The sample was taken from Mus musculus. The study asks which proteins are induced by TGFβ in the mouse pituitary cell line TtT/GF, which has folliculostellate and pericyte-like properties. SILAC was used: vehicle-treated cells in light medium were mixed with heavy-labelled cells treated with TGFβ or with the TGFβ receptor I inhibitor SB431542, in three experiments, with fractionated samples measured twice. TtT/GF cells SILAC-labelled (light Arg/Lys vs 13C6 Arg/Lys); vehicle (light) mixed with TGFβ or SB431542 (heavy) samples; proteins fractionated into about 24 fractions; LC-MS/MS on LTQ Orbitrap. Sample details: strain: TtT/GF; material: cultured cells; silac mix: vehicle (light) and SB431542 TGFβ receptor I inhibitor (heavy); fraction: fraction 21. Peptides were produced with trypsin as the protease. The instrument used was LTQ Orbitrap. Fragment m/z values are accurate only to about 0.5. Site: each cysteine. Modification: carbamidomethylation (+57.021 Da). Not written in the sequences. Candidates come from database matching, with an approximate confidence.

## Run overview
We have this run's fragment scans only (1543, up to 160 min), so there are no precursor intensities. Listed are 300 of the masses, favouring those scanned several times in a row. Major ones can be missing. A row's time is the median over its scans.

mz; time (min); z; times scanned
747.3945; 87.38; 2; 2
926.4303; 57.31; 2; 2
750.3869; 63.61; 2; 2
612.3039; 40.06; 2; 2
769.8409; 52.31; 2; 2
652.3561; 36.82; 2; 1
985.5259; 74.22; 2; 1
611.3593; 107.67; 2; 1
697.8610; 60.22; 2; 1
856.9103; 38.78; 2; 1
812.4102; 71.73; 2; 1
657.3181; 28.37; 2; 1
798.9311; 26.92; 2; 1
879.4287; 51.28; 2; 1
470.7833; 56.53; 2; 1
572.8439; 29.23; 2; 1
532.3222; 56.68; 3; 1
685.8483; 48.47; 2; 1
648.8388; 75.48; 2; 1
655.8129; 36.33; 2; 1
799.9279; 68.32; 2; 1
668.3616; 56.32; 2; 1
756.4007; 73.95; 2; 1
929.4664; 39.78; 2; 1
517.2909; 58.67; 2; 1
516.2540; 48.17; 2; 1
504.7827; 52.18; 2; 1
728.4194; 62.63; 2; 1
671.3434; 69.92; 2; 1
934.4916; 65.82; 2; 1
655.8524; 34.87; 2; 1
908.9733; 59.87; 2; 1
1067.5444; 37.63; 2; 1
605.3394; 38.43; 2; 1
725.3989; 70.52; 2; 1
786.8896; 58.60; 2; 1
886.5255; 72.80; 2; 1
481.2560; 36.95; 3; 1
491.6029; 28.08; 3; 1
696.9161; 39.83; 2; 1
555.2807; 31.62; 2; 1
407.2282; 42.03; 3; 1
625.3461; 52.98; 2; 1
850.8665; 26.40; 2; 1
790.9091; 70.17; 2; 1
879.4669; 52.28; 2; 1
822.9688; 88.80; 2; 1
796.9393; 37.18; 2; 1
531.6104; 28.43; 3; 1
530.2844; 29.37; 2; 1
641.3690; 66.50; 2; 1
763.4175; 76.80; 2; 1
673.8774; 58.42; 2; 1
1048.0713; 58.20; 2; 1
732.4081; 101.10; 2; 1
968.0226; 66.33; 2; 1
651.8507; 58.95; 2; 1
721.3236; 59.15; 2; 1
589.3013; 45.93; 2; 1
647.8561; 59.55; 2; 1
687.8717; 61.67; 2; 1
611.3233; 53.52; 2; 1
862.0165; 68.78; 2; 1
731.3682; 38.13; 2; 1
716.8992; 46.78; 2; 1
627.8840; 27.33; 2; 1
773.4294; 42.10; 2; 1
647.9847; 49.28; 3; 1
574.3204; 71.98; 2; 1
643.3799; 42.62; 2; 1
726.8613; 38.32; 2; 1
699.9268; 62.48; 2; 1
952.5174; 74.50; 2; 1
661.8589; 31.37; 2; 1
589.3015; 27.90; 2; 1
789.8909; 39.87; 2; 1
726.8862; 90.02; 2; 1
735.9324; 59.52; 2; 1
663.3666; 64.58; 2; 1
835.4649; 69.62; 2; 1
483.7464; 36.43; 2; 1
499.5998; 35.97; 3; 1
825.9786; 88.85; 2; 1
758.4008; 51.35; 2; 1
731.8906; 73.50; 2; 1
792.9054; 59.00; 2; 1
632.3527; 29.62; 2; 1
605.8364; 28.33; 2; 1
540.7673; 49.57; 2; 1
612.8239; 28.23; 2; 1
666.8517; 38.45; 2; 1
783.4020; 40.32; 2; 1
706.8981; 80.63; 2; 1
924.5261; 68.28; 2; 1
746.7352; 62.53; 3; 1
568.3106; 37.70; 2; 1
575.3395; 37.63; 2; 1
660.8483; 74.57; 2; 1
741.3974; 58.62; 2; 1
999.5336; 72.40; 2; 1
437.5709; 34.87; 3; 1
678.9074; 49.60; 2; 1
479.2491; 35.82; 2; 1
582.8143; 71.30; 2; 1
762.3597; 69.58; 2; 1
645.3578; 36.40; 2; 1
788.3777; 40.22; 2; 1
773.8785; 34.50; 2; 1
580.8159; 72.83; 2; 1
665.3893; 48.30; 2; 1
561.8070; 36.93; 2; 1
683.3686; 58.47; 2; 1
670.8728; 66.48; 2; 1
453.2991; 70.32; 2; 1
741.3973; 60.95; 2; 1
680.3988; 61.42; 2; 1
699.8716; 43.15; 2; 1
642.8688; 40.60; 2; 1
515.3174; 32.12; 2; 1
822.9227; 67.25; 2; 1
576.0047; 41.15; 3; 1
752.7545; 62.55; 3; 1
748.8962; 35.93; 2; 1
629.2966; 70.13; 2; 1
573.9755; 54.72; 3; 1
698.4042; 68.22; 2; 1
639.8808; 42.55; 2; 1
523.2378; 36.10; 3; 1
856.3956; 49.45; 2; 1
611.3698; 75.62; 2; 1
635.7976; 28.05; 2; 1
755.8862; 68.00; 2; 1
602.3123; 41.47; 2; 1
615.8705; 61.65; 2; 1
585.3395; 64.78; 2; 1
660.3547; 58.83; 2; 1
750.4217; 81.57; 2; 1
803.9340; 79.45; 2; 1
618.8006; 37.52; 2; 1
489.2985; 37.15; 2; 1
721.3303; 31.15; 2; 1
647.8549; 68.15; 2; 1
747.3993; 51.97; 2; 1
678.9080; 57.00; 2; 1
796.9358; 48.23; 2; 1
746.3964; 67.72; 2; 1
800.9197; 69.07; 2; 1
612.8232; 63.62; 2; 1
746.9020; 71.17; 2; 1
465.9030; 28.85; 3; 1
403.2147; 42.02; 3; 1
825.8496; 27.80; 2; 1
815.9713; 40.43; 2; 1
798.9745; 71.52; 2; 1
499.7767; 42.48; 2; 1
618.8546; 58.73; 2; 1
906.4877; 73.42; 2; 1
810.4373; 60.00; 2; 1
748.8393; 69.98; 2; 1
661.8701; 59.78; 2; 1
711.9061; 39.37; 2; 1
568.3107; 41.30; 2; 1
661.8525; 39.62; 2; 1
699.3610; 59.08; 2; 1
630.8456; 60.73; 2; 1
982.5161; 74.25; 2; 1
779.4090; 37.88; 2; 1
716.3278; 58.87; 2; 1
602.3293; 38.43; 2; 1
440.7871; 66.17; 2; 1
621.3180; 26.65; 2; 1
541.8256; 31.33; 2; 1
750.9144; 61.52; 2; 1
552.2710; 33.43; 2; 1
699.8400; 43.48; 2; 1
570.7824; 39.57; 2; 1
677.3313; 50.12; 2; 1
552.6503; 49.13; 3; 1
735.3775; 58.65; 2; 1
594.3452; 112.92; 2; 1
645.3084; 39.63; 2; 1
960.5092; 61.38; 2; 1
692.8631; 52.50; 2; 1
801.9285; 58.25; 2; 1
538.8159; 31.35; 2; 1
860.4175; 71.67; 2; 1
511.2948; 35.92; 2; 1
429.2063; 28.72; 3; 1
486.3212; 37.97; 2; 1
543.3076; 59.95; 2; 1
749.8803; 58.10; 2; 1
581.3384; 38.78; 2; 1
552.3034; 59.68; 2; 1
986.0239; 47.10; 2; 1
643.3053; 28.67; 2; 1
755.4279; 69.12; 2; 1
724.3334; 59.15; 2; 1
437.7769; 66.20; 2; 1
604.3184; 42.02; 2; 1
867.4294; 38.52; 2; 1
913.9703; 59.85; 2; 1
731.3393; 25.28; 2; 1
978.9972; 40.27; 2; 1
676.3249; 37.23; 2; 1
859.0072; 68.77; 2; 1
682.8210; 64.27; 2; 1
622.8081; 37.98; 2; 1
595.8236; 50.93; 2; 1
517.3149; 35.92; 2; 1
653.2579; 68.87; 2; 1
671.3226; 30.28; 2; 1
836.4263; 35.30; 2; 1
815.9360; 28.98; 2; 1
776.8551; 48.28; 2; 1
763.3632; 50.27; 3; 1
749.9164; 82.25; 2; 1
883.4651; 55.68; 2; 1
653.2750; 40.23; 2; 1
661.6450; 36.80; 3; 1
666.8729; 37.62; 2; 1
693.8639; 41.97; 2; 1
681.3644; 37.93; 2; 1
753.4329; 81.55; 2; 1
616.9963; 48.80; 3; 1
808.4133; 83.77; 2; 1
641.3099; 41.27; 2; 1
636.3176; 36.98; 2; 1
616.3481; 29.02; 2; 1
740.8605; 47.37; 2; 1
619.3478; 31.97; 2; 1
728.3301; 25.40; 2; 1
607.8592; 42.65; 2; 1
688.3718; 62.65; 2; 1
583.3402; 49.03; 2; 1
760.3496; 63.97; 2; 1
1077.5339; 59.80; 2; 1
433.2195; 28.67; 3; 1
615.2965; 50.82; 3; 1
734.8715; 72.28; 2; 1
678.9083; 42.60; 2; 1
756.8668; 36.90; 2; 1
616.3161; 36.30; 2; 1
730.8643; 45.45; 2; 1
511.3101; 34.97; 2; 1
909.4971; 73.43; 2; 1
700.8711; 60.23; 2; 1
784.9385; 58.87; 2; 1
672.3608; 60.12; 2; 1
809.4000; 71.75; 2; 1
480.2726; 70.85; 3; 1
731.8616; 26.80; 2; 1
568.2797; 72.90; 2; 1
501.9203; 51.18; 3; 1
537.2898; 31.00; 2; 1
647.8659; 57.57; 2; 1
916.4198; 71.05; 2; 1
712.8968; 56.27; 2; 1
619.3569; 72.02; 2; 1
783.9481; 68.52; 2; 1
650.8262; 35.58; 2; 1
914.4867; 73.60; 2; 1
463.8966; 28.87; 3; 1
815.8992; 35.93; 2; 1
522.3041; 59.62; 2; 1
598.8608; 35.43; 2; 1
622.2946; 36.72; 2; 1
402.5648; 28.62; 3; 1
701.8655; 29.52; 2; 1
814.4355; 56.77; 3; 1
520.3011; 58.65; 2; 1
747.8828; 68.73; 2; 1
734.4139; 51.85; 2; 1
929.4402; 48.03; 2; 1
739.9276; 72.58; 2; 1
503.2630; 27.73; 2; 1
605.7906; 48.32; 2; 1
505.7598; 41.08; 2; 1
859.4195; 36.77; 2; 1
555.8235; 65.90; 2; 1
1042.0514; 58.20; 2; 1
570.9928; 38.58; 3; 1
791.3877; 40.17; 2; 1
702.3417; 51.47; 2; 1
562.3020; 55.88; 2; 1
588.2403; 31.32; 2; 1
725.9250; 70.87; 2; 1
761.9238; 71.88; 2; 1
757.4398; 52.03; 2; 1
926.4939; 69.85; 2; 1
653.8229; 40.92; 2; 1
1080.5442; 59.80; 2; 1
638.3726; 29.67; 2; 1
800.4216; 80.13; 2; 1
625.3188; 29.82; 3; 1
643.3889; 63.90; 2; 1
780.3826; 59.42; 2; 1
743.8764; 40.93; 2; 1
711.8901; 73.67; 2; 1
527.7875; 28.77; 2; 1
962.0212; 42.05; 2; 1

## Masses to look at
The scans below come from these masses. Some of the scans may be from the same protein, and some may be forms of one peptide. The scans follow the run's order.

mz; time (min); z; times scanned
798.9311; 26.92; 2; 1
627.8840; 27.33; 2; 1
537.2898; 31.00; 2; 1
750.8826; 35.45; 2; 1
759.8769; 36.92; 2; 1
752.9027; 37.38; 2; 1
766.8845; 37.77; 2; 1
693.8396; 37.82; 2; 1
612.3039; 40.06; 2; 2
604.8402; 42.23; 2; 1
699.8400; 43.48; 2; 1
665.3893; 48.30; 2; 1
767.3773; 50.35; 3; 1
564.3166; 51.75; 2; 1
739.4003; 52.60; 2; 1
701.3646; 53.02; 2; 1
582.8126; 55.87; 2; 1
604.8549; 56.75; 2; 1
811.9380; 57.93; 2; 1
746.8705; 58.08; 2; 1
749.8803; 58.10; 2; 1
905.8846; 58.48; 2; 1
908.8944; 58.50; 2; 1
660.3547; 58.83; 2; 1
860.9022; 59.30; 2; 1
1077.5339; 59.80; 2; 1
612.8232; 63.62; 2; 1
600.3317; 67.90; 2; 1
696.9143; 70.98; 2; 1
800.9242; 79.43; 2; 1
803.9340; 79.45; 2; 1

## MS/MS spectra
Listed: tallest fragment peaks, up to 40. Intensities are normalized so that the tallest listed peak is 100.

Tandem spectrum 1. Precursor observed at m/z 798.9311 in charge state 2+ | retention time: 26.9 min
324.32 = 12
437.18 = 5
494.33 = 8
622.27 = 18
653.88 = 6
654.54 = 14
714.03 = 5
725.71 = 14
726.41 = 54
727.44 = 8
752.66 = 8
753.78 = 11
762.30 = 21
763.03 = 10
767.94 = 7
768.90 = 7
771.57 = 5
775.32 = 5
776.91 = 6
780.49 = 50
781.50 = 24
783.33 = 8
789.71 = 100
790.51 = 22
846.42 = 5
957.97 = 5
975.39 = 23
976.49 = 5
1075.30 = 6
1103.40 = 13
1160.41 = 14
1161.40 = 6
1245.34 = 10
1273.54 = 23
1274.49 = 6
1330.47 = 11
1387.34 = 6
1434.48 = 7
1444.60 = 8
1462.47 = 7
Identified fragments:
324.32 → y4
437.18 → y5
494.33 → y6
622.27 → y8
1434.48 → y18
846.42 → b10
975.39 → b11
1103.40 → b13
1160.41 → b14
1273.54 → b15
1330.47 → b16
1444.60 → b18
789.71 → prec-H2O++
976.49 → b11 iso1
1161.40 → b14 iso1
1274.49 → b15 iso1
Peptide call: R[Label:13C(6)]PITGGSGGGEGAGLGGGK[Label:13C(6)]
Assignment confidence: confident, 99%
From: Four and a half LIM domains protein 3 (Fhl3, Q9R059)

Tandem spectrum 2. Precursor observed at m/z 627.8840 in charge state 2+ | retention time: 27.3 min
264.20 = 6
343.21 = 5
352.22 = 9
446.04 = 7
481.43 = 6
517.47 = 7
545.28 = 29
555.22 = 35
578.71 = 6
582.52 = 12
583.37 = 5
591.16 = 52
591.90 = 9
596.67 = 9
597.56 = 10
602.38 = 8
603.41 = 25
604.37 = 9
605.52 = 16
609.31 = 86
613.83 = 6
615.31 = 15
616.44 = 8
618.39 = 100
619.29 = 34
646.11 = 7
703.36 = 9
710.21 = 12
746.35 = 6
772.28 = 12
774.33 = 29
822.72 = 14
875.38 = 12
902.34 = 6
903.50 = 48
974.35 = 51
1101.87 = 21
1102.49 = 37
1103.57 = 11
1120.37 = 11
Identified fragments:
352.22 → y3
609.31 → y6
710.21 → y7
446.04 → b4
545.28 → b5
646.11 → b6
703.36 → b7
774.33 → b8
903.50 → b9
974.35 → b10
1102.49 → b11
264.20 → y2-NH3
517.47 → a5
746.35 → a8
875.38 → a9
1103.57 → b11 iso1
Peptide call: R[Label:13C(6)]IVAVTGAEAQK[Label:13C(6)]
Assignment confidence: confident, 99%
From: Alanine--tRNA ligase, cytoplasmic (Aars1, Q8BGQ7)

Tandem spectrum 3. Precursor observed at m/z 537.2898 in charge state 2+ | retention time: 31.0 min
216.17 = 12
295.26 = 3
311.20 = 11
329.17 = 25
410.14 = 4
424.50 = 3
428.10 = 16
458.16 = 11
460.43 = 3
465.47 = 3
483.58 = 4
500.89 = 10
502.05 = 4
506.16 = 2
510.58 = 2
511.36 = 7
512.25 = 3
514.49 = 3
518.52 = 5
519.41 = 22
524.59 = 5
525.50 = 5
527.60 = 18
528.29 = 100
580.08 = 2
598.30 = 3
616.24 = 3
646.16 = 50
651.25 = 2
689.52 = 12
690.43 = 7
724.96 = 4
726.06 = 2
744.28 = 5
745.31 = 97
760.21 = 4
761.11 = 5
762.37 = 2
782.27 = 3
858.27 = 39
Identified fragments:
295.26 → y2
458.16 → y3
646.16 → y5
745.31 → y6
858.27 → y7
216.17 → b2
329.17 → b3
428.10 → b4
616.24 → b6
311.20 → b3-H2O
410.14 → b4-H2O
598.30 → b6-H2O
762.37 → b7-NH3
528.29 → prec-H2O++
Peptide call: NTIVTSYNR[Label:13C(6)]
Assignment confidence: confident, 99%
From: Aconitate hydratase, mitochondrial (Aco2, Q99KI0)

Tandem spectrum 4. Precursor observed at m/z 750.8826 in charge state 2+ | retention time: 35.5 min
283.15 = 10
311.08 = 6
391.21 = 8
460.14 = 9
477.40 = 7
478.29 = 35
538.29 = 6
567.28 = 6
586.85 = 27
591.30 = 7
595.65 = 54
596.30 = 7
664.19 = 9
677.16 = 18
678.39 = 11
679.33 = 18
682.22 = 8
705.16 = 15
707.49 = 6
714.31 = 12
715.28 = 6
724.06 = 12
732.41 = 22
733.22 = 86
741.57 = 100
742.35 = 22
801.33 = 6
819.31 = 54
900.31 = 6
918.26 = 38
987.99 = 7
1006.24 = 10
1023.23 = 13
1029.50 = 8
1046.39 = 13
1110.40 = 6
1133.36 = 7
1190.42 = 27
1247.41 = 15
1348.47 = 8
Identified fragments:
391.21 → y3
478.29 → y4
591.30 → y5
705.16 → y6
819.31 → y7
918.26 → y8
1046.39 → y9
1133.36 → y10
567.28 → y10++
1190.42 → y11
595.65 → y11++
677.16 → y12++
311.08 → b2
682.22 → b6
1023.23 → b9
1110.40 → b10
1247.41 → b11
1348.47 → b12
801.33 → y7-H2O
900.31 → y8-H2O
1029.50 → y9-NH3
586.85 → y11-H2O++
664.19 → b6-H2O
1006.24 → b9-NH3
283.15 → a2
460.14 → y4-H2O or y8++
741.57 → prec-H2O++
Peptide call: FYGSQVNNISHTK[Label:13C(6)]
Assignment confidence: confident, 99%
From: Actin nucleation-promoting factor WASL (Wasl, Q91YD9)

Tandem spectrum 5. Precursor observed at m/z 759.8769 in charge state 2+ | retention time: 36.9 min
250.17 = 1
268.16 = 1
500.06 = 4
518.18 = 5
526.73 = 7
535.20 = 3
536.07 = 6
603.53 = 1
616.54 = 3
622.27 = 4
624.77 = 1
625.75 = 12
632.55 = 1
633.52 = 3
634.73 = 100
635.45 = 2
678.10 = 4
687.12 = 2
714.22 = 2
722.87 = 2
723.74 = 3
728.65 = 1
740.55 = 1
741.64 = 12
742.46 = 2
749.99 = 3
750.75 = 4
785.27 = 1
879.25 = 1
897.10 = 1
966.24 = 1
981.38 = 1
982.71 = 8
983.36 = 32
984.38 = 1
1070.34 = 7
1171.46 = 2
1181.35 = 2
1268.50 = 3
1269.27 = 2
Identified fragments:
535.20 → y5
622.27 → y6
983.36 → y9
1070.34 → y10
1268.50 → y12
634.73 → y12++
678.10 → y13++
536.07 → b5
526.73 → y10-H2O++
625.75 → y12-H2O++
879.25 → b8-H2O
750.75 → prec-H2O++
Peptide call: YSPTSPTYSPTSPK[Label:13C(6)]
Assignment confidence: confident, 99%
From: DNA-directed RNA polymerase II subunit RPB1 (Polr2a, P08775)

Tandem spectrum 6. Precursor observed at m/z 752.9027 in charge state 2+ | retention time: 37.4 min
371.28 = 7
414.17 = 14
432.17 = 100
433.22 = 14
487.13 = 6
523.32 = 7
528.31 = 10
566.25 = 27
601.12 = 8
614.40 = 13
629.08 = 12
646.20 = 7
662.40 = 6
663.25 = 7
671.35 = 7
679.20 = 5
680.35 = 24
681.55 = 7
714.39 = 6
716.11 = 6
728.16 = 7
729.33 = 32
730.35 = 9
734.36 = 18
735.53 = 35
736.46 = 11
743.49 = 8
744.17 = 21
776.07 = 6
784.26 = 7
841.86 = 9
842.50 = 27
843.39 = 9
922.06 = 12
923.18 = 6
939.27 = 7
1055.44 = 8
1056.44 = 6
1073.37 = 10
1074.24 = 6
Identified fragments:
432.17 → y4
566.25 → y5
729.33 → y6
842.50 → y7
614.40 → y11++
671.35 → y12++
663.25 → b6
939.27 → b8
1073.37 → b9
414.17 → y4-H2O
646.20 → b6-NH3
528.31 → y9++ or b9-H2O++
433.22 → y4 iso1
730.35 → y6 iso1
843.39 → y7 iso1
1074.24 → b9 iso1
Peptide call: YNGDNVIYK[Label:13C(6)]PPGR[Label:13C(6)]
Assignment confidence: confident, 99%
From: Endoplasmic reticulum resident protein 44 (Erp44, Q9D1Q6)

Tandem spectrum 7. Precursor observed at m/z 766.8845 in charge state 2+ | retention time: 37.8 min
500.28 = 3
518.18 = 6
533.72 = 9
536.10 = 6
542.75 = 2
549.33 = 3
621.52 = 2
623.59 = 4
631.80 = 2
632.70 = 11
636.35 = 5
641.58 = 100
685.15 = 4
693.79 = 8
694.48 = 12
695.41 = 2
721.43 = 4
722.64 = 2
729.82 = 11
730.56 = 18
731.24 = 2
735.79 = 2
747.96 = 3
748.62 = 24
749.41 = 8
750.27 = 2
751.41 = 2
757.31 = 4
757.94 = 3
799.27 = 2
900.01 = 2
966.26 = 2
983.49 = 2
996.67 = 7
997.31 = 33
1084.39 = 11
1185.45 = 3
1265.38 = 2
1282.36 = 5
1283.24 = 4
Identified fragments:
549.33 → y5
636.35 → y6
997.31 → y9
1084.39 → y10
1185.45 → y11
1282.36 → y12
641.58 → y12++
685.15 → y13++
536.10 → b5
533.72 → y10-H2O++
632.70 → y12-H2O++
518.18 → b5-H2O
966.26 → b9-H2O
757.94 → prec-H2O++
Peptide call: YSPTSPTYSPTTPK[Label:13C(6)]
Assignment confidence: confident, 99%
From: DNA-directed RNA polymerase II subunit RPB1 (Polr2a, P08775)

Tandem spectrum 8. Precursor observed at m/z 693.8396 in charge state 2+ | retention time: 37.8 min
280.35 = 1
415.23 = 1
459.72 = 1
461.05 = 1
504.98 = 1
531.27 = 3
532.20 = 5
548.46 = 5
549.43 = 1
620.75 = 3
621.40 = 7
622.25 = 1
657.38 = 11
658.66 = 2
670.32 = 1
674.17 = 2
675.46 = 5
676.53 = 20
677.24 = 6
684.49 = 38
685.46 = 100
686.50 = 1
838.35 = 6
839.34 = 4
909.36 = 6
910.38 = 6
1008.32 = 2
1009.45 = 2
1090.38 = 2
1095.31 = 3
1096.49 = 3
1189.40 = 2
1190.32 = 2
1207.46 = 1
Identified fragments:
909.36 → y7
548.46 → y9++
674.17 → y5-NH3
620.75 → y10-H2O++
532.20 → b5-NH3
1090.38 → b9-NH3
1189.40 → b10-NH3
684.49 → prec-H2O++
Peptide call: QYSVAFCNHVR[Label:13C(6)]
Assignment confidence: confident, 99%
From: Protein Niban 1 (Niban1, Q3UW53)

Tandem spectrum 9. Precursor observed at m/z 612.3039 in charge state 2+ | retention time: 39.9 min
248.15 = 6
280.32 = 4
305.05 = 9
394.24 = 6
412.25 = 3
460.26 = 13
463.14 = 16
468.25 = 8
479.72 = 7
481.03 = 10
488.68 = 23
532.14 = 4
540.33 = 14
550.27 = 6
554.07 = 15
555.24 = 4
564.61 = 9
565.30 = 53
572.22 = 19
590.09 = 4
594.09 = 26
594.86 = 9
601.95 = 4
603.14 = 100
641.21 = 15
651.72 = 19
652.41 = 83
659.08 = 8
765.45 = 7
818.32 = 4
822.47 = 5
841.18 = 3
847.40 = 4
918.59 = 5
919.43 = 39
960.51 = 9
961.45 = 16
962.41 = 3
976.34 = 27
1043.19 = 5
Identified fragments:
280.32 → y2
468.25 → y4
565.30 → y5
652.41 → y6
765.45 → y7
822.47 → y8
919.43 → y9
460.26 → y9++
488.68 → y10++
248.15 → b2
305.05 → b3
572.22 → b6
394.24 → y3-NH3
479.72 → y10-H2O++
641.21 → b7-H2O
603.14 → prec-H2O++
Peptide call: CSGPGLSPGMVR[Label:13C(6)]
Assignment confidence: confident, 99%
From: Filamin-A (Flna, Q8BTM8)

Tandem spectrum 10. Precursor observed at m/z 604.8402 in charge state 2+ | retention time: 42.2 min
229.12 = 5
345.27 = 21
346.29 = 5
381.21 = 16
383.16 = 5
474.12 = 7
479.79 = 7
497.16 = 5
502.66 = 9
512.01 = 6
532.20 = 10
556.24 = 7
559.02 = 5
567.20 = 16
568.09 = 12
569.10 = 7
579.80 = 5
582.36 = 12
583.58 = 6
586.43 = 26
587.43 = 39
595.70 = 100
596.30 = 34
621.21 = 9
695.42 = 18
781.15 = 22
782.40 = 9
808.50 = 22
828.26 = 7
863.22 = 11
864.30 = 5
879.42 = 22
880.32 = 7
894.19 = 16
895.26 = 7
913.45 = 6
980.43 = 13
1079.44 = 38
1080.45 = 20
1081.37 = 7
Identified fragments:
381.21 → y3
567.20 → y5
695.42 → y6
808.50 → y7
879.42 → y8
980.43 → y9
229.12 → b2
828.26 → b8
383.16 → b4-H2O
497.16 → b5-NH3
595.70 → prec-H2O++
880.32 → y8 iso1
Peptide call: NNTALQSVSLR[Label:13C(6)]
Assignment confidence: confident, 99%
From: Rho guanine nucleotide exchange factor 2 (Arhgef2, Q60875)

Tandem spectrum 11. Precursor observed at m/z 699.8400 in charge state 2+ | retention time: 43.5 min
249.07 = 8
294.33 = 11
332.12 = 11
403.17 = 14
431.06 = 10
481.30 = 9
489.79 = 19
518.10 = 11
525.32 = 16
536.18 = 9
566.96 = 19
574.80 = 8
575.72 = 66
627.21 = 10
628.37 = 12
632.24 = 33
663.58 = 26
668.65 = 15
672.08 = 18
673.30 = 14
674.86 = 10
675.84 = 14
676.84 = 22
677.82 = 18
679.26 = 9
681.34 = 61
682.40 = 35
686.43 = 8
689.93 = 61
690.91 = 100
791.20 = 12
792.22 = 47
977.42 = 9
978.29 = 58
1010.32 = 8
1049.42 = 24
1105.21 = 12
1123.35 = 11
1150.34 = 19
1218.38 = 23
Identified fragments:
431.06 → y3
518.10 → y4
632.24 → y5
792.22 → y6
978.29 → y7
489.79 → y7++
1049.42 → y8
525.32 → y8++
1150.34 → y9
575.72 → y9++
249.07 → b2
1105.21 → b9
1218.38 → b10
332.12 → b3-H2O
403.17 → b4-H2O
690.91 → prec-H2O++
Peptide call: TFTAWCNSHLR[Label:13C(6)]
Assignment confidence: confident, 99%
From: Alpha-actinin-4 (Actn4, P57780) (or a close relative)

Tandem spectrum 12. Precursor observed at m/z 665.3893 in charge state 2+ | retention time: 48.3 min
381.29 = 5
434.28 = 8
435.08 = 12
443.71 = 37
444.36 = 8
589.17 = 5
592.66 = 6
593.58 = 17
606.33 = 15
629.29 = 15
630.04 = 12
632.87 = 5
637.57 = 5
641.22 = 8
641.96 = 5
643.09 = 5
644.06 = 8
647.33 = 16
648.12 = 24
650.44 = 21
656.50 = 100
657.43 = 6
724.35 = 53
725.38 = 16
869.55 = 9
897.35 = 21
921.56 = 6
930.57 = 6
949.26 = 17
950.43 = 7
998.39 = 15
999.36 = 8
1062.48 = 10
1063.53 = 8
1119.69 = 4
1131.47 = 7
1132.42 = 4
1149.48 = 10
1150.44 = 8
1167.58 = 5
Identified fragments:
381.29 → y3
724.35 → y6
443.71 → y7++
593.58 → y10++
606.33 → b6
949.26 → b9
1062.48 → b10
1149.48 → b11
869.55 → y7-NH3
998.39 → y8-NH3
1167.58 → y10-H2O
589.17 → b6-NH3
1131.47 → b11-H2O
921.56 → a9
656.50 → prec-H2O++
725.38 → y6 iso1
950.43 → b9 iso1
999.36 → y8-NH3 iso1
1063.53 → b10 iso1
1150.44 → b11 iso1
Peptide call: SGGIER[Label:13C(6)]PFVLSR[Label:13C(6)]
Assignment confidence: confident, 99%
From: Neutral alpha-glucosidase AB (Ganab, Q8BHN3)

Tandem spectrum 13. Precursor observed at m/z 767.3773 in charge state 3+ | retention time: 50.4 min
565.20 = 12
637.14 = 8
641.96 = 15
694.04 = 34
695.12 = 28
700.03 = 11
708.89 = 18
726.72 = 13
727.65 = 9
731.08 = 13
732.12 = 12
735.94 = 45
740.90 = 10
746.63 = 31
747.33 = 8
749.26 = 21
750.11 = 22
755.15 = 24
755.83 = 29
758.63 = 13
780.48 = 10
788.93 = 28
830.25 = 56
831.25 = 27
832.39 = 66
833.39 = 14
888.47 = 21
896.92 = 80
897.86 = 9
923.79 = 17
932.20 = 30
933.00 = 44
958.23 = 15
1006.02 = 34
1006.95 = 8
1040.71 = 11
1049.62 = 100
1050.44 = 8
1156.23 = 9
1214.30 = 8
Identified fragments:
830.25 → y8
958.23 → y9
641.96 → y12++
708.89 → y13++
788.93 → y14++
832.39 → y15++
896.92 → y16++
932.20 → y17++
1006.02 → y18++
1049.62 → y19++
637.14 → b6
1214.30 → b11
735.94 → b13++
1040.71 → y19-H2O++
700.03 → y13-H2O++ or y19+++
831.25 → y8 iso1
Peptide call: TTSFAESCK[Label:13C(6)]PVQQPSAFGSMK[Label:13C(6)]
Assignment confidence: confident, 99%
From: Glycogen synthase kinase-3 beta (Gsk3b, Q9WV60)

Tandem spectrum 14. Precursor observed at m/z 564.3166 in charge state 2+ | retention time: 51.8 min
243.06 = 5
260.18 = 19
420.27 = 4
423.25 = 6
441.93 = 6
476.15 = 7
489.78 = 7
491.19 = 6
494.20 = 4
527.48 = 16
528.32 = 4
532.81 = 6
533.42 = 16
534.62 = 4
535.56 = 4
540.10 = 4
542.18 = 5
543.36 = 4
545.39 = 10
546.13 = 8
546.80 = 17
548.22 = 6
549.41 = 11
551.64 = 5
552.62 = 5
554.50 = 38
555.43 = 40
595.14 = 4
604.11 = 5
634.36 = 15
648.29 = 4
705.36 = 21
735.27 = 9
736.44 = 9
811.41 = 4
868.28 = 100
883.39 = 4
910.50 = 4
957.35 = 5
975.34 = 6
Identified fragments:
533.42 → y5
634.36 → y6
705.36 → y7
868.28 → y8
260.18 → b2
423.25 → b3
494.20 → b4
595.14 → b5
975.34 → b9
243.06 → b2-NH3
957.35 → b9-H2O
555.43 → prec-H2O++
Peptide call: MQYATGPLLK[Label:13C(6)]
Assignment confidence: confident, 99%
From: Thioredoxin reductase-like selenoprotein T (Selenot, P62342)

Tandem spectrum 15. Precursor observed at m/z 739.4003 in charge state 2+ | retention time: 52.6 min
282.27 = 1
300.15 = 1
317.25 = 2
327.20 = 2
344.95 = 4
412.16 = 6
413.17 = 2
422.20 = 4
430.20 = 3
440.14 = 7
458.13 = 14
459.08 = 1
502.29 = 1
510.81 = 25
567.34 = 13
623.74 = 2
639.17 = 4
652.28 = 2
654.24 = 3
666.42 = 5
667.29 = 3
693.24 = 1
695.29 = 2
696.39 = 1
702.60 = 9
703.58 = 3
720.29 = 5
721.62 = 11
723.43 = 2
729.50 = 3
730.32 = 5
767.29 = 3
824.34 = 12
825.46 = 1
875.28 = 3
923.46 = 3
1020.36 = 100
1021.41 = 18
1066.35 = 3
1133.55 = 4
Identified fragments:
412.16 → y3
639.17 → y5
767.29 → y6
824.34 → y7
923.46 → y8
1020.36 → y9
510.81 → y9++
1133.55 → y10
567.34 → y10++
344.95 → b4
458.13 → b5
654.24 → b7
1066.35 → b11
440.14 → b5-H2O
693.24 → b8-H2O
430.20 → a5
730.32 → prec-H2O++
413.17 → y3 iso1
459.08 → b5 iso1
825.46 → y7 iso1
1021.41 → y9 iso1
Peptide call: SSGLLPVGQQVCAR[Label:13C(6)]
Assignment confidence: confident, 99%
From: Transmembrane protein 214 (Tmem214, Q8BM55)

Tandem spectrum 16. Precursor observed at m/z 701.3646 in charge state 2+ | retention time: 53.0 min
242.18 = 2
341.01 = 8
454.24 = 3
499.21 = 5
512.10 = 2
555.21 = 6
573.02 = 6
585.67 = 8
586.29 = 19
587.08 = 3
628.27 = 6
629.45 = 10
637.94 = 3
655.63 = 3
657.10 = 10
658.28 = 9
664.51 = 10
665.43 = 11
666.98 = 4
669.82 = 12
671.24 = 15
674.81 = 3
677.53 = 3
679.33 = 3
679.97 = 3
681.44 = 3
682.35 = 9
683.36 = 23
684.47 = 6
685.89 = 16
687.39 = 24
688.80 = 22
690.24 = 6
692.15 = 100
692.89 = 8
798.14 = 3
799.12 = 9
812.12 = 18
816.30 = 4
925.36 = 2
Identified fragments:
499.21 → y4
586.29 → y5
925.36 → y8
816.30 → b7
681.44 → y6-H2O
682.35 → y6-NH3
573.02 → b5-NH3
692.15 → prec-H2O++
Peptide call: QSCTILISTMNK[Label:13C(6)]
Assignment confidence: likely, 65%
From: Dynactin subunit 1 (Dctn1, O08788), if the peptide is right

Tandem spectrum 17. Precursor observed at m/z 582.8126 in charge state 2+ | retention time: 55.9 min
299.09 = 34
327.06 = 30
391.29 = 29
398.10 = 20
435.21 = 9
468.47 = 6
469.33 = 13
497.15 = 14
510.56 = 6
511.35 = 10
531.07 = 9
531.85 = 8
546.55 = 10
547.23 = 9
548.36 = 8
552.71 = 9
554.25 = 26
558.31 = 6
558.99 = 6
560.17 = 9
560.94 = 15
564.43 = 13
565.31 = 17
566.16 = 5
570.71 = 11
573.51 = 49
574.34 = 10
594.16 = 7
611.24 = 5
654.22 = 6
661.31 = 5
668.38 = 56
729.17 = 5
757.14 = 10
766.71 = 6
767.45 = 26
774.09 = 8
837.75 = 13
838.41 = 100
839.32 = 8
Identified fragments:
391.29 → y3
554.25 → y4
668.38 → y5
767.45 → y6
838.41 → y7
327.06 → b2
398.10 → b3
497.15 → b4
611.24 → b5
594.16 → b5-NH3
299.09 → a2
573.51 → prec-H2O++
839.32 → y7 iso1
Peptide call: YYAVNYPLR[Label:13C(6)]
Assignment confidence: confident, 99%
From: Histone deacetylase 1 (Hdac1, O09106)

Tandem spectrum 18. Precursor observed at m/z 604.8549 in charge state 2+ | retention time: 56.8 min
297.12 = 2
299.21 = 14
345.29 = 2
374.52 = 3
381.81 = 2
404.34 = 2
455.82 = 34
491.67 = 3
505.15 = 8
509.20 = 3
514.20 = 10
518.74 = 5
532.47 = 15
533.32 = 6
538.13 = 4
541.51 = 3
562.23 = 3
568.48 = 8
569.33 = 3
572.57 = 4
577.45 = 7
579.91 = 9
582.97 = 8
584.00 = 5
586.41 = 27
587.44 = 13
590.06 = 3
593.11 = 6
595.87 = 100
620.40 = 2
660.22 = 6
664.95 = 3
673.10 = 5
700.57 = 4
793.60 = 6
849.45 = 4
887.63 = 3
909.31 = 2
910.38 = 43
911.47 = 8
Identified fragments:
514.20 → y4
910.38 → y8
455.82 → y8++
299.21 → b3
509.20 → b5
595.87 → prec-H2O++
911.47 → y8 iso1
Peptide call: QAVPISVPTYK[Label:13C(6)]
Assignment confidence: probable, 90%
From: Sorting nexin-27 (Snx27, Q3UHD6)

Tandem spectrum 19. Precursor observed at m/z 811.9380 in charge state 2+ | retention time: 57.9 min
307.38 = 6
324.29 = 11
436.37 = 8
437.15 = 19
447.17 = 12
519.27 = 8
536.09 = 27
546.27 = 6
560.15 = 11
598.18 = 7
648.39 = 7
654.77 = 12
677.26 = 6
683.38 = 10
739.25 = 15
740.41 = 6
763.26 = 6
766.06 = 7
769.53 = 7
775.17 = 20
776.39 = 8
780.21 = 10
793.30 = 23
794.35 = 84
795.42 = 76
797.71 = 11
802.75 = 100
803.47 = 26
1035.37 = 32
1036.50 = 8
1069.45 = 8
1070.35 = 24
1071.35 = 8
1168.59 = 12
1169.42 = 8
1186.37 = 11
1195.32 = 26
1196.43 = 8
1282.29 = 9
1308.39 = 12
Identified fragments:
324.29 → y3
437.15 → y4
536.09 → y5
763.26 → y7
1035.37 → y10
1195.32 → y11
598.18 → y11++
1308.39 → y12
654.77 → y12++
1186.37 → b11
519.27 → y5-NH3
1069.45 → b10-H2O
1070.35 → b10-NH3
560.15 → a5
802.75 → prec-H2O++
1036.50 → y10 iso1
1071.35 → b10-NH3 iso1
1196.43 → y11 iso1
Peptide call: QSVLCGSQNIVLNGK[Label:13C(6)]
Assignment confidence: confident, 99%
From: Dynactin subunit 5 (Dctn5, Q9QZB9)

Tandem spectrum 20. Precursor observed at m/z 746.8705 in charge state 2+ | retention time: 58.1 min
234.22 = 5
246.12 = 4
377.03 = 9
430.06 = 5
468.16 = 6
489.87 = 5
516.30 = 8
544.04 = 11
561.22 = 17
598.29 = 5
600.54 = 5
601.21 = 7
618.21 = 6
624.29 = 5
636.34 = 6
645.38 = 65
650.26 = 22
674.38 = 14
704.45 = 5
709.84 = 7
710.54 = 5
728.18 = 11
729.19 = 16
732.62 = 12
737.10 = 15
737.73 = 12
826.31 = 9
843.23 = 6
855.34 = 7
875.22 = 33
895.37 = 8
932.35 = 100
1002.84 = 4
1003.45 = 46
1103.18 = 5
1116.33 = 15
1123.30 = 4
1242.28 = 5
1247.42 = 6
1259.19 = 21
Identified fragments:
234.22 → y2
650.26 → y6
875.22 → y8
932.35 → y9
1003.45 → y10
1116.33 → y11
1247.42 → y12
624.29 → y12++
246.12 → b2
377.03 → b3
561.22 → b5
618.21 → b6
843.23 → b8
544.04 → b5-NH3
601.21 → b6-NH3
826.31 → b8-NH3
737.73 → prec-H2O++
Peptide call: MNMLAGPQPYGVSK
Assignment confidence: confident, 99%
From: 182 kDa tankyrase-1-binding protein (Tnks1bp1, P58871)

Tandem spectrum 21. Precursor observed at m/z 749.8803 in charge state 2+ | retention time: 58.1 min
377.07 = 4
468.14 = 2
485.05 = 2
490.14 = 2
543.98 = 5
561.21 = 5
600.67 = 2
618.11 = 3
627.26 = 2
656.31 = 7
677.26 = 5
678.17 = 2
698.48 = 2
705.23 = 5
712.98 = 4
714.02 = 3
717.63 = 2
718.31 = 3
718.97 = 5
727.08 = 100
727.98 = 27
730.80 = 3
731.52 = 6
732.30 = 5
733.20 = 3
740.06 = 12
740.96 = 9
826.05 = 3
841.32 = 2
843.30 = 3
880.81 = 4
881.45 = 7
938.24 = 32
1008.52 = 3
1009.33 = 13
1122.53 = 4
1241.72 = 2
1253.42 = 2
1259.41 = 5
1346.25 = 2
Relative to scan 20, the neutral mass is about 6.02 Da heavier. Recurring here: that scan's b3, b5, b6 and b8. Shifted by that mass: that scan's y6 to 656.31, y8 to 881.45, y9 to 938.24, y10 to 1009.33, y11 to 1122.53.
Identified fragments:
656.31 → y6
881.45 → y8
938.24 → y9
1009.33 → y10
1122.53 → y11
627.26 → y12++
377.07 → b3
490.14 → b4
561.21 → b5
618.11 → b6
843.30 → b8
1259.41 → b12
543.98 → b5-NH3
Peptide call: MNMLAGPQPYGVSK[Label:13C(6)]
Assignment confidence: confident, 99%
From: 182 kDa tankyrase-1-binding protein (Tnks1bp1, P58871)

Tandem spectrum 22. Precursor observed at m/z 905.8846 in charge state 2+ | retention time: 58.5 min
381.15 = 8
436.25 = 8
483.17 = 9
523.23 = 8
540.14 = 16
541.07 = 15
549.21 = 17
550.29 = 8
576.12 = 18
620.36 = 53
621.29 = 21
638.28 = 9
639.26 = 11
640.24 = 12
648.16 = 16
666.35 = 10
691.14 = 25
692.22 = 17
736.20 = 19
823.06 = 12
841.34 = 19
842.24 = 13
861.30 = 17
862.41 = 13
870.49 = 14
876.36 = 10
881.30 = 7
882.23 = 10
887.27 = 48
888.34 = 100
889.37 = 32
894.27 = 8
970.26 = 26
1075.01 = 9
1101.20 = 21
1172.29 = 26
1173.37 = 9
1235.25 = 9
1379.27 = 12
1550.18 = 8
Identified fragments:
576.12 → y6
736.20 → y7
970.26 → y9
1101.20 → y10
1172.29 → y11
540.14 → b5
639.26 → b6
841.34 → b8
1235.25 → b11
1379.27 → b13
1550.18 → b15
881.30 → y8-H2O
882.23 → y8-NH3
894.27 → b9-H2O
1173.37 → y11 iso1
Peptide call: SGMYTVAMAYCGSGNNK
Assignment confidence: confident, 99%
From: 26S proteasome non-ATPase regulatory subunit 1 (Psmd1, Q3TXS7)

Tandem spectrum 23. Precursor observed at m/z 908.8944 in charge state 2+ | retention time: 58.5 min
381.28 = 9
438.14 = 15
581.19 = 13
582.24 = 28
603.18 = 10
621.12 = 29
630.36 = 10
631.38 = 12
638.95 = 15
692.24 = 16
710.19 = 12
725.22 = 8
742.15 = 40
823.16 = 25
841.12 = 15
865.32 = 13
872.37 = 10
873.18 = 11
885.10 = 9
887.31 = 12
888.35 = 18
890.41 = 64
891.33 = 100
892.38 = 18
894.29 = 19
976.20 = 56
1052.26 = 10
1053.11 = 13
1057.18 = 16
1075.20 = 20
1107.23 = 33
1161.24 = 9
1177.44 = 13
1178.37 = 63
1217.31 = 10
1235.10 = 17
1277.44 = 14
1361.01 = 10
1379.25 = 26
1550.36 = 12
Against scan 22, the neutral mass is about 6.02 Da heavier. The peaks in common include scan 22's b6, b8, b11, b13 and b15. Shifted by that mass: that scan's y6 to 582.24, y7 to 742.15, y9 to 976.20, y10 to 1107.23, y11 to 1178.37.
Identified fragments:
438.14 → y4
582.24 → y6
742.15 → y7
976.20 → y9
1107.23 → y10
1178.37 → y11
1277.44 → y12
865.32 → y16++
638.95 → b6
710.19 → b7
841.12 → b8
1075.20 → b10
1235.10 → b11
1379.25 → b13
1550.36 → b15
725.22 → y7-NH3
1161.24 → y11-NH3
621.12 → b6-H2O
692.24 → b7-H2O
823.16 → b8-H2O
894.29 → b9-H2O
1057.18 → b10-H2O
1217.31 → b11-H2O
Peptide call: SGMYTVAMAYCGSGNNK[Label:13C(6)]
Assignment confidence: confident, 99%
From: 26S proteasome non-ATPase regulatory subunit 1 (Psmd1, Q3TXS7)

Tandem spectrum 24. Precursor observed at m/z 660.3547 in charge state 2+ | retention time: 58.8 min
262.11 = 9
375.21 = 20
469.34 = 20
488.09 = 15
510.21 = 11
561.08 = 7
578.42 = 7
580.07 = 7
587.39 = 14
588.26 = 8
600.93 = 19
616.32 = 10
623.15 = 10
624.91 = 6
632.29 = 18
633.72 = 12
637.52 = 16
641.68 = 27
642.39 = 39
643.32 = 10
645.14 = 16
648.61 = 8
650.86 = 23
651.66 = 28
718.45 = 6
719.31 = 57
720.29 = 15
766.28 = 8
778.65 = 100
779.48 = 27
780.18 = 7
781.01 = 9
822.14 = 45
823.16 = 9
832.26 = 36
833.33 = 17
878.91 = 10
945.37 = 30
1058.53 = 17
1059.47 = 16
Identified fragments:
469.34 → y4
632.29 → y5
719.31 → y6
832.26 → y7
945.37 → y8
1058.53 → y9
262.11 → b2
375.21 → b3
488.09 → b4
720.29 → y6 iso1
Peptide call: TCLLISYTTNK[Label:13C(6)]
Assignment confidence: confident, 99%
From: Cell division control protein 42 homolog (Cdc42, P60766)

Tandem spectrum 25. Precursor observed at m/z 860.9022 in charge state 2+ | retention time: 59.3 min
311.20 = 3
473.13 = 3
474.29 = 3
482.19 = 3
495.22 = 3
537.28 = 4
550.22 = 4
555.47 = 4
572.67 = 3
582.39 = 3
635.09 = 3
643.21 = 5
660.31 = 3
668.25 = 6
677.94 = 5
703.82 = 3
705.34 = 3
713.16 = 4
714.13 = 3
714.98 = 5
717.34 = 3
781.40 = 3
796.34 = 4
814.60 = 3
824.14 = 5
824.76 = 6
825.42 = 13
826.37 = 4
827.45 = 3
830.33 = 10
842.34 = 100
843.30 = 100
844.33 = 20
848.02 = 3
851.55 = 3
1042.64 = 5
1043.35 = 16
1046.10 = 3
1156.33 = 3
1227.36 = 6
Identified fragments:
482.19 → y5
713.16 → y7
1043.35 → y10
1156.33 → y11
1227.36 → y12
677.94 → b7
660.31 → b7-H2O
830.33 → b9-H2O
Peptide call: YGAAMALGICCAGTGNK[Label:13C(6)]
Assignment confidence: probable, 90%
From: 26S proteasome non-ATPase regulatory subunit 1 (Psmd1, Q3TXS7)

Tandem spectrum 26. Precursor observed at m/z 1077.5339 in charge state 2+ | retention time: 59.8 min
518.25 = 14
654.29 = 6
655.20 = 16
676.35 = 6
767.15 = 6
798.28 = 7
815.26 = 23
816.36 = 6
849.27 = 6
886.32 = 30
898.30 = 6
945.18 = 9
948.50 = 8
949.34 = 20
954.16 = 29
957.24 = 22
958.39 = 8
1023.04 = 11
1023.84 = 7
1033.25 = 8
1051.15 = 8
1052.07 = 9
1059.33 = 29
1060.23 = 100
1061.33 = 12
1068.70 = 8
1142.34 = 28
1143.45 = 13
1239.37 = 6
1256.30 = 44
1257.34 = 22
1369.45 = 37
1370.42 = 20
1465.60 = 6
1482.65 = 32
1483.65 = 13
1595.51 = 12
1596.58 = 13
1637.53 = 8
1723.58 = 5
Identified fragments:
518.25 → y5
655.20 → y6
815.26 → y7
886.32 → y8
957.24 → y9
1142.34 → y11
1256.30 → y12
1369.45 → y13
1482.65 → y14
1595.51 → y15
954.16 → y18++
898.30 → b8
1723.58 → b16
1239.37 → y12-NH3
676.35 → y13-H2O++
1465.60 → y14-NH3
654.29 → b6-H2O
767.15 → b7-H2O
1068.70 → prec-H2O++
816.36 → y7 iso1
958.39 → y9 iso1
1143.45 → y11 iso1
1257.34 → y12 iso1
1370.42 → y13 iso1
1483.65 → y14 iso1
1596.58 → y15 iso1
Peptide call: CSPTLLLLNGQAACHSAQGR
Assignment confidence: confident, 99%
From: Coatomer subunit epsilon (Cope, O89079)

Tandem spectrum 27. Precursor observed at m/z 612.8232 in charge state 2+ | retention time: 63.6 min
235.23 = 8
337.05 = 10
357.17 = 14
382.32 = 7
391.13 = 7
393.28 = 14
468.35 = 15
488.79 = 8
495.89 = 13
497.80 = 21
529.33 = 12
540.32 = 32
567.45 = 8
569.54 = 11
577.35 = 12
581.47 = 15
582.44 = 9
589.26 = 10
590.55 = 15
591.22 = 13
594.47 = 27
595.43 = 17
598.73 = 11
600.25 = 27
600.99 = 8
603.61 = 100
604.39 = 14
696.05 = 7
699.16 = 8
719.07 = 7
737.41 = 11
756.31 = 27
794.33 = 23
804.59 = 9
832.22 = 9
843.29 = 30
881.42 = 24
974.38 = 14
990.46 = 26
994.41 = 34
Identified fragments:
529.33 → y5
600.25 → y6
756.31 → y8
990.46 → y10
495.89 → y10++
696.05 → b7
843.29 → b8 or y9
603.61 → prec-H2O++
Peptide call: YAFSGVAFTGAK[Label:13C(6)]
Assignment confidence: confident, 99%
From: Thymidylate kinase (Dtymk, P97930)

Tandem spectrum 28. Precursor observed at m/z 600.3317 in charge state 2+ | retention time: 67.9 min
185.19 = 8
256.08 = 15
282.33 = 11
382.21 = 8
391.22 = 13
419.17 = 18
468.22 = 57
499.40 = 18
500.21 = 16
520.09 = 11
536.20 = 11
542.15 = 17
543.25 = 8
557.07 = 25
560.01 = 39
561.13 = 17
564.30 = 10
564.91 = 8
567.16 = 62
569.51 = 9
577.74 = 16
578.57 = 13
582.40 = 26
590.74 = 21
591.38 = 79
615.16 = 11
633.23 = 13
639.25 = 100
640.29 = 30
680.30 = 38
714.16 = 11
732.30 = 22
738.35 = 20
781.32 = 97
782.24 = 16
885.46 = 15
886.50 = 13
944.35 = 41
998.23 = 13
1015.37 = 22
Identified fragments:
282.33 → y2
468.22 → y3
567.16 → y4
680.30 → y5
781.32 → y6
944.35 → y7
1015.37 → y8
185.19 → b2
256.08 → b3
419.17 → b4
520.09 → b5
633.23 → b6
732.30 → b7
615.16 → b6-H2O
714.16 → b7-H2O
391.22 → y6++ or a4
591.38 → prec-H2O++
782.24 → y6 iso1
Peptide call: SPAYTLVWTR[Label:13C(6)]
Assignment confidence: confident, 99%
From: Basement membrane-specific heparan sulfate proteoglycan core protein (Hspg2, Q05793)

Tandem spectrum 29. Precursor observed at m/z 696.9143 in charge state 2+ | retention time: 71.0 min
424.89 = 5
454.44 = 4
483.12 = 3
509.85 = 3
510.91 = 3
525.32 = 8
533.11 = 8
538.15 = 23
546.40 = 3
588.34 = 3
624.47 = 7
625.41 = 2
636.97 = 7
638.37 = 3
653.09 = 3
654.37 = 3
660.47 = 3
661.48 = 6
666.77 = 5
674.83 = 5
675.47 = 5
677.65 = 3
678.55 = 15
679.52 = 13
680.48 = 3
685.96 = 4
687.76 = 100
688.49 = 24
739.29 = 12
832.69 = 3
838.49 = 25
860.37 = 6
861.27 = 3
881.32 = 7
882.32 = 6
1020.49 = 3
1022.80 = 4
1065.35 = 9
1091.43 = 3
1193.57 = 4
Identified fragments:
525.32 → y5
638.37 → y6
739.29 → y7
838.49 → y8
1065.35 → y10
533.11 → y10++
1193.57 → y11
654.37 → b6
538.15 → b5-NH3
687.76 → prec-H2O++
Peptide call: QAQNIVTLATSIK[Label:13C(6)]
Assignment confidence: confident, 99%
From: Citramalyl-CoA lyase, mitochondrial (Clybl, Q8R4N0)

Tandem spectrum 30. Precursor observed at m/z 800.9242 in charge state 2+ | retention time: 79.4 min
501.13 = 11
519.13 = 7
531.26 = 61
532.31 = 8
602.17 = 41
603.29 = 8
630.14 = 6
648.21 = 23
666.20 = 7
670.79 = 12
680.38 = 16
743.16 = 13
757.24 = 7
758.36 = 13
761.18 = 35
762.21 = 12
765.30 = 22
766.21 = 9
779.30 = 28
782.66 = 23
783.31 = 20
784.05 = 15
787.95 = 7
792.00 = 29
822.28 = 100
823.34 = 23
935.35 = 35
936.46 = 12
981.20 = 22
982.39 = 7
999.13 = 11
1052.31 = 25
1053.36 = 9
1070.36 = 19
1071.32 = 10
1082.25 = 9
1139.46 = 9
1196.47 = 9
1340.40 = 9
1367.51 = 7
Identified fragments:
531.26 → y5
602.17 → y6
765.30 → y7
822.28 → y8
935.35 → y9
1139.46 → y11
1196.47 → y12
1340.40 → y14
670.79 → y14++
519.13 → b6
666.20 → b7
779.30 → b8
1070.36 → b11
1367.51 → b14
501.13 → b6-H2O
648.21 → b7-H2O
761.18 → b8-H2O
1052.31 → b11-H2O
792.00 → prec-H2O++
532.31 → y5 iso1
603.29 → y6 iso1
762.21 → b8-H2O iso1
766.21 → y7 iso1
823.34 → y8 iso1
936.46 → y9 iso1
1053.36 → b11-H2O iso1
1071.32 → b11 iso1
Peptide call: FLGSGGFIGYAPSLSK
Assignment confidence: confident, 99%
From: Procollagen-lysine,2-oxoglutarate 5-dioxygenase 1 (Plod1, Q9R0E2)

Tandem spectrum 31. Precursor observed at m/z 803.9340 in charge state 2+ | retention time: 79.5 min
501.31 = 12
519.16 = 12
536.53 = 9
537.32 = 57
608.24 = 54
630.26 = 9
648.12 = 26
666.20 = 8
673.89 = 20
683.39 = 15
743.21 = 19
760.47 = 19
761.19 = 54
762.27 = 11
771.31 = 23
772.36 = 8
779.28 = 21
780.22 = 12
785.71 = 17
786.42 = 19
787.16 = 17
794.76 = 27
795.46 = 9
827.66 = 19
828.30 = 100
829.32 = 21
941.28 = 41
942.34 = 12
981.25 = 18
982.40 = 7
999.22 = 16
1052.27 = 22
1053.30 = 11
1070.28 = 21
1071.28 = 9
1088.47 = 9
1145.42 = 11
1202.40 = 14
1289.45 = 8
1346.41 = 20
Relative to scan 30, this peptide measures about 6.02 Da heavier. Recurring here: scan 30's b6, b7, b8 and b11. Moved by the same mass: that scan's y5 to 537.32, y6 to 608.24, y7 to 771.31, y8 to 828.30, y9 to 941.28.
Identified fragments:
537.32 → y5
608.24 → y6
771.31 → y7
828.30 → y8
941.28 → y9
1088.47 → y10
1145.42 → y11
1202.40 → y12
1289.45 → y13
1346.41 → y14
673.89 → y14++
519.16 → b6
666.20 → b7
779.28 → b8
999.22 → b10
1070.28 → b11
648.12 → b7-H2O
761.19 → b8-H2O
981.25 → b10-H2O
1052.27 → b11-H2O
794.76 → prec-H2O++
762.27 → b8-H2O iso1
772.36 → y7 iso1
780.22 → b8 iso1
829.32 → y8 iso1
942.34 → y9 iso1
982.40 → b10-H2O iso1
1053.30 → b11-H2O iso1
1071.28 → b11 iso1
Peptide call: FLGSGGFIGYAPSLSK[Label:13C(6)]
Assignment confidence: confident, 99%
From: Procollagen-lysine,2-oxoglutarate 5-dioxygenase 1 (Plod1, Q9R0E2)

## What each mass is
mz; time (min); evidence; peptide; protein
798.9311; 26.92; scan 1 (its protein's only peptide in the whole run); R[Label:13C(6)]PITGGSGGGEGAGLGGGK[Label:13C(6)]; Fhl3 (rests on one peptide)
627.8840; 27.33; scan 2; R[Label:13C(6)]IVAVTGAEAQK[Label:13C(6)]; Aars1
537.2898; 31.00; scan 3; NTIVTSYNR[Label:13C(6)]; Aco2
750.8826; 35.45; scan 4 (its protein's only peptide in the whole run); FYGSQVNNISHTK[Label:13C(6)]; Wasl (rests on one peptide)
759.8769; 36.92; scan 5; YSPTSPTYSPTSPK[Label:13C(6)]; Polr2a
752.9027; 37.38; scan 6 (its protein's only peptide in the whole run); YNGDNVIYK[Label:13C(6)]PPGR[Label:13C(6)]; Erp44 (rests on one peptide)
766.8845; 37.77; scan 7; YSPTSPTYSPTTPK[Label:13C(6)]; Polr2a
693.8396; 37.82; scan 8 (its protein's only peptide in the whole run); QYSVAFCNHVR[Label:13C(6)]; Niban1 (rests on one peptide)
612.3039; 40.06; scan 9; CSGPGLSPGMVR[Label:13C(6)]; Flna
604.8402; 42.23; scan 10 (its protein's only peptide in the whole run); NNTALQSVSLR[Label:13C(6)]; Arhgef2 (rests on one peptide)
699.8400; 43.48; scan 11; TFTAWCNSHLR[Label:13C(6)]; Actn4 (or a close relative)
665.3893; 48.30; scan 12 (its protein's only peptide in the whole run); SGGIER[Label:13C(6)]PFVLSR[Label:13C(6)]; Ganab (rests on one peptide)
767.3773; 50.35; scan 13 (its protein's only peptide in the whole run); TTSFAESCK[Label:13C(6)]PVQQPSAFGSMK[Label:13C(6)]; Gsk3b (rests on one peptide)
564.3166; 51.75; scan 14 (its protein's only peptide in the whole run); MQYATGPLLK[Label:13C(6)]; Selenot (rests on one peptide)
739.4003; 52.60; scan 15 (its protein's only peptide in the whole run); SSGLLPVGQQVCAR[Label:13C(6)]; Tmem214 (rests on one peptide)
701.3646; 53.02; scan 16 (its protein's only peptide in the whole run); QSCTILISTMNK[Label:13C(6)] (uncertain); Dctn1, if the peptide is right (rests on one peptide)
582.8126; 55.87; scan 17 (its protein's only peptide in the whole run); YYAVNYPLR[Label:13C(6)]; Hdac1 (rests on one peptide)
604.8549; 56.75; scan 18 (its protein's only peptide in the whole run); QAVPISVPTYK[Label:13C(6)]; Snx27 (rests on one peptide)
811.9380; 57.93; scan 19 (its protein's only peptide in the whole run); QSVLCGSQNIVLNGK[Label:13C(6)]; Dctn5 (rests on one peptide)
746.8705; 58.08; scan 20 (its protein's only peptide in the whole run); MNMLAGPQPYGVSK; Tnks1bp1 (rests on one peptide)
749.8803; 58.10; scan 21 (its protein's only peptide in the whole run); MNMLAGPQPYGVSK[Label:13C(6)]; Tnks1bp1 (rests on one peptide)
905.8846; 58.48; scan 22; SGMYTVAMAYCGSGNNK; Psmd1
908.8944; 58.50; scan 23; SGMYTVAMAYCGSGNNK[Label:13C(6)]; Psmd1
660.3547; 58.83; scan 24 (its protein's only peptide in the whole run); TCLLISYTTNK[Label:13C(6)]; Cdc42 (rests on one peptide)
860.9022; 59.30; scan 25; YGAAMALGICCAGTGNK[Label:13C(6)]; Psmd1
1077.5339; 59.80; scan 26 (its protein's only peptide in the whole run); CSPTLLLLNGQAACHSAQGR; Cope (rests on one peptide)
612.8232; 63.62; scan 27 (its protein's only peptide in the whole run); YAFSGVAFTGAK[Label:13C(6)]; Dtymk (rests on one peptide)
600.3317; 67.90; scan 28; SPAYTLVWTR[Label:13C(6)]; Hspg2
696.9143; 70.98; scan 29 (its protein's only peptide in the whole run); QAQNIVTLATSIK[Label:13C(6)]; Clybl (rests on one peptide)
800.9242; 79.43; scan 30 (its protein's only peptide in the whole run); FLGSGGFIGYAPSLSK; Plod1 (rests on one peptide)
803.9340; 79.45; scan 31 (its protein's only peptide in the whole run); FLGSGGFIGYAPSLSK[Label:13C(6)]; Plod1 (rests on one peptide)

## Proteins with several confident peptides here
- Scans 5 and 7: 2 peptides of DNA-directed RNA polymerase II subunit RPB1 (Polr2a, P08775). These scans cover residues 1874-1887 and 1909-1922 of its 1970 residues.
- Scans 22, 23 and 25: 2 peptides of 26S proteasome non-ATPase regulatory subunit 1 (Psmd1, Q3TXS7). These scans cover residues 581-597 and 650-666 of its 953 residues.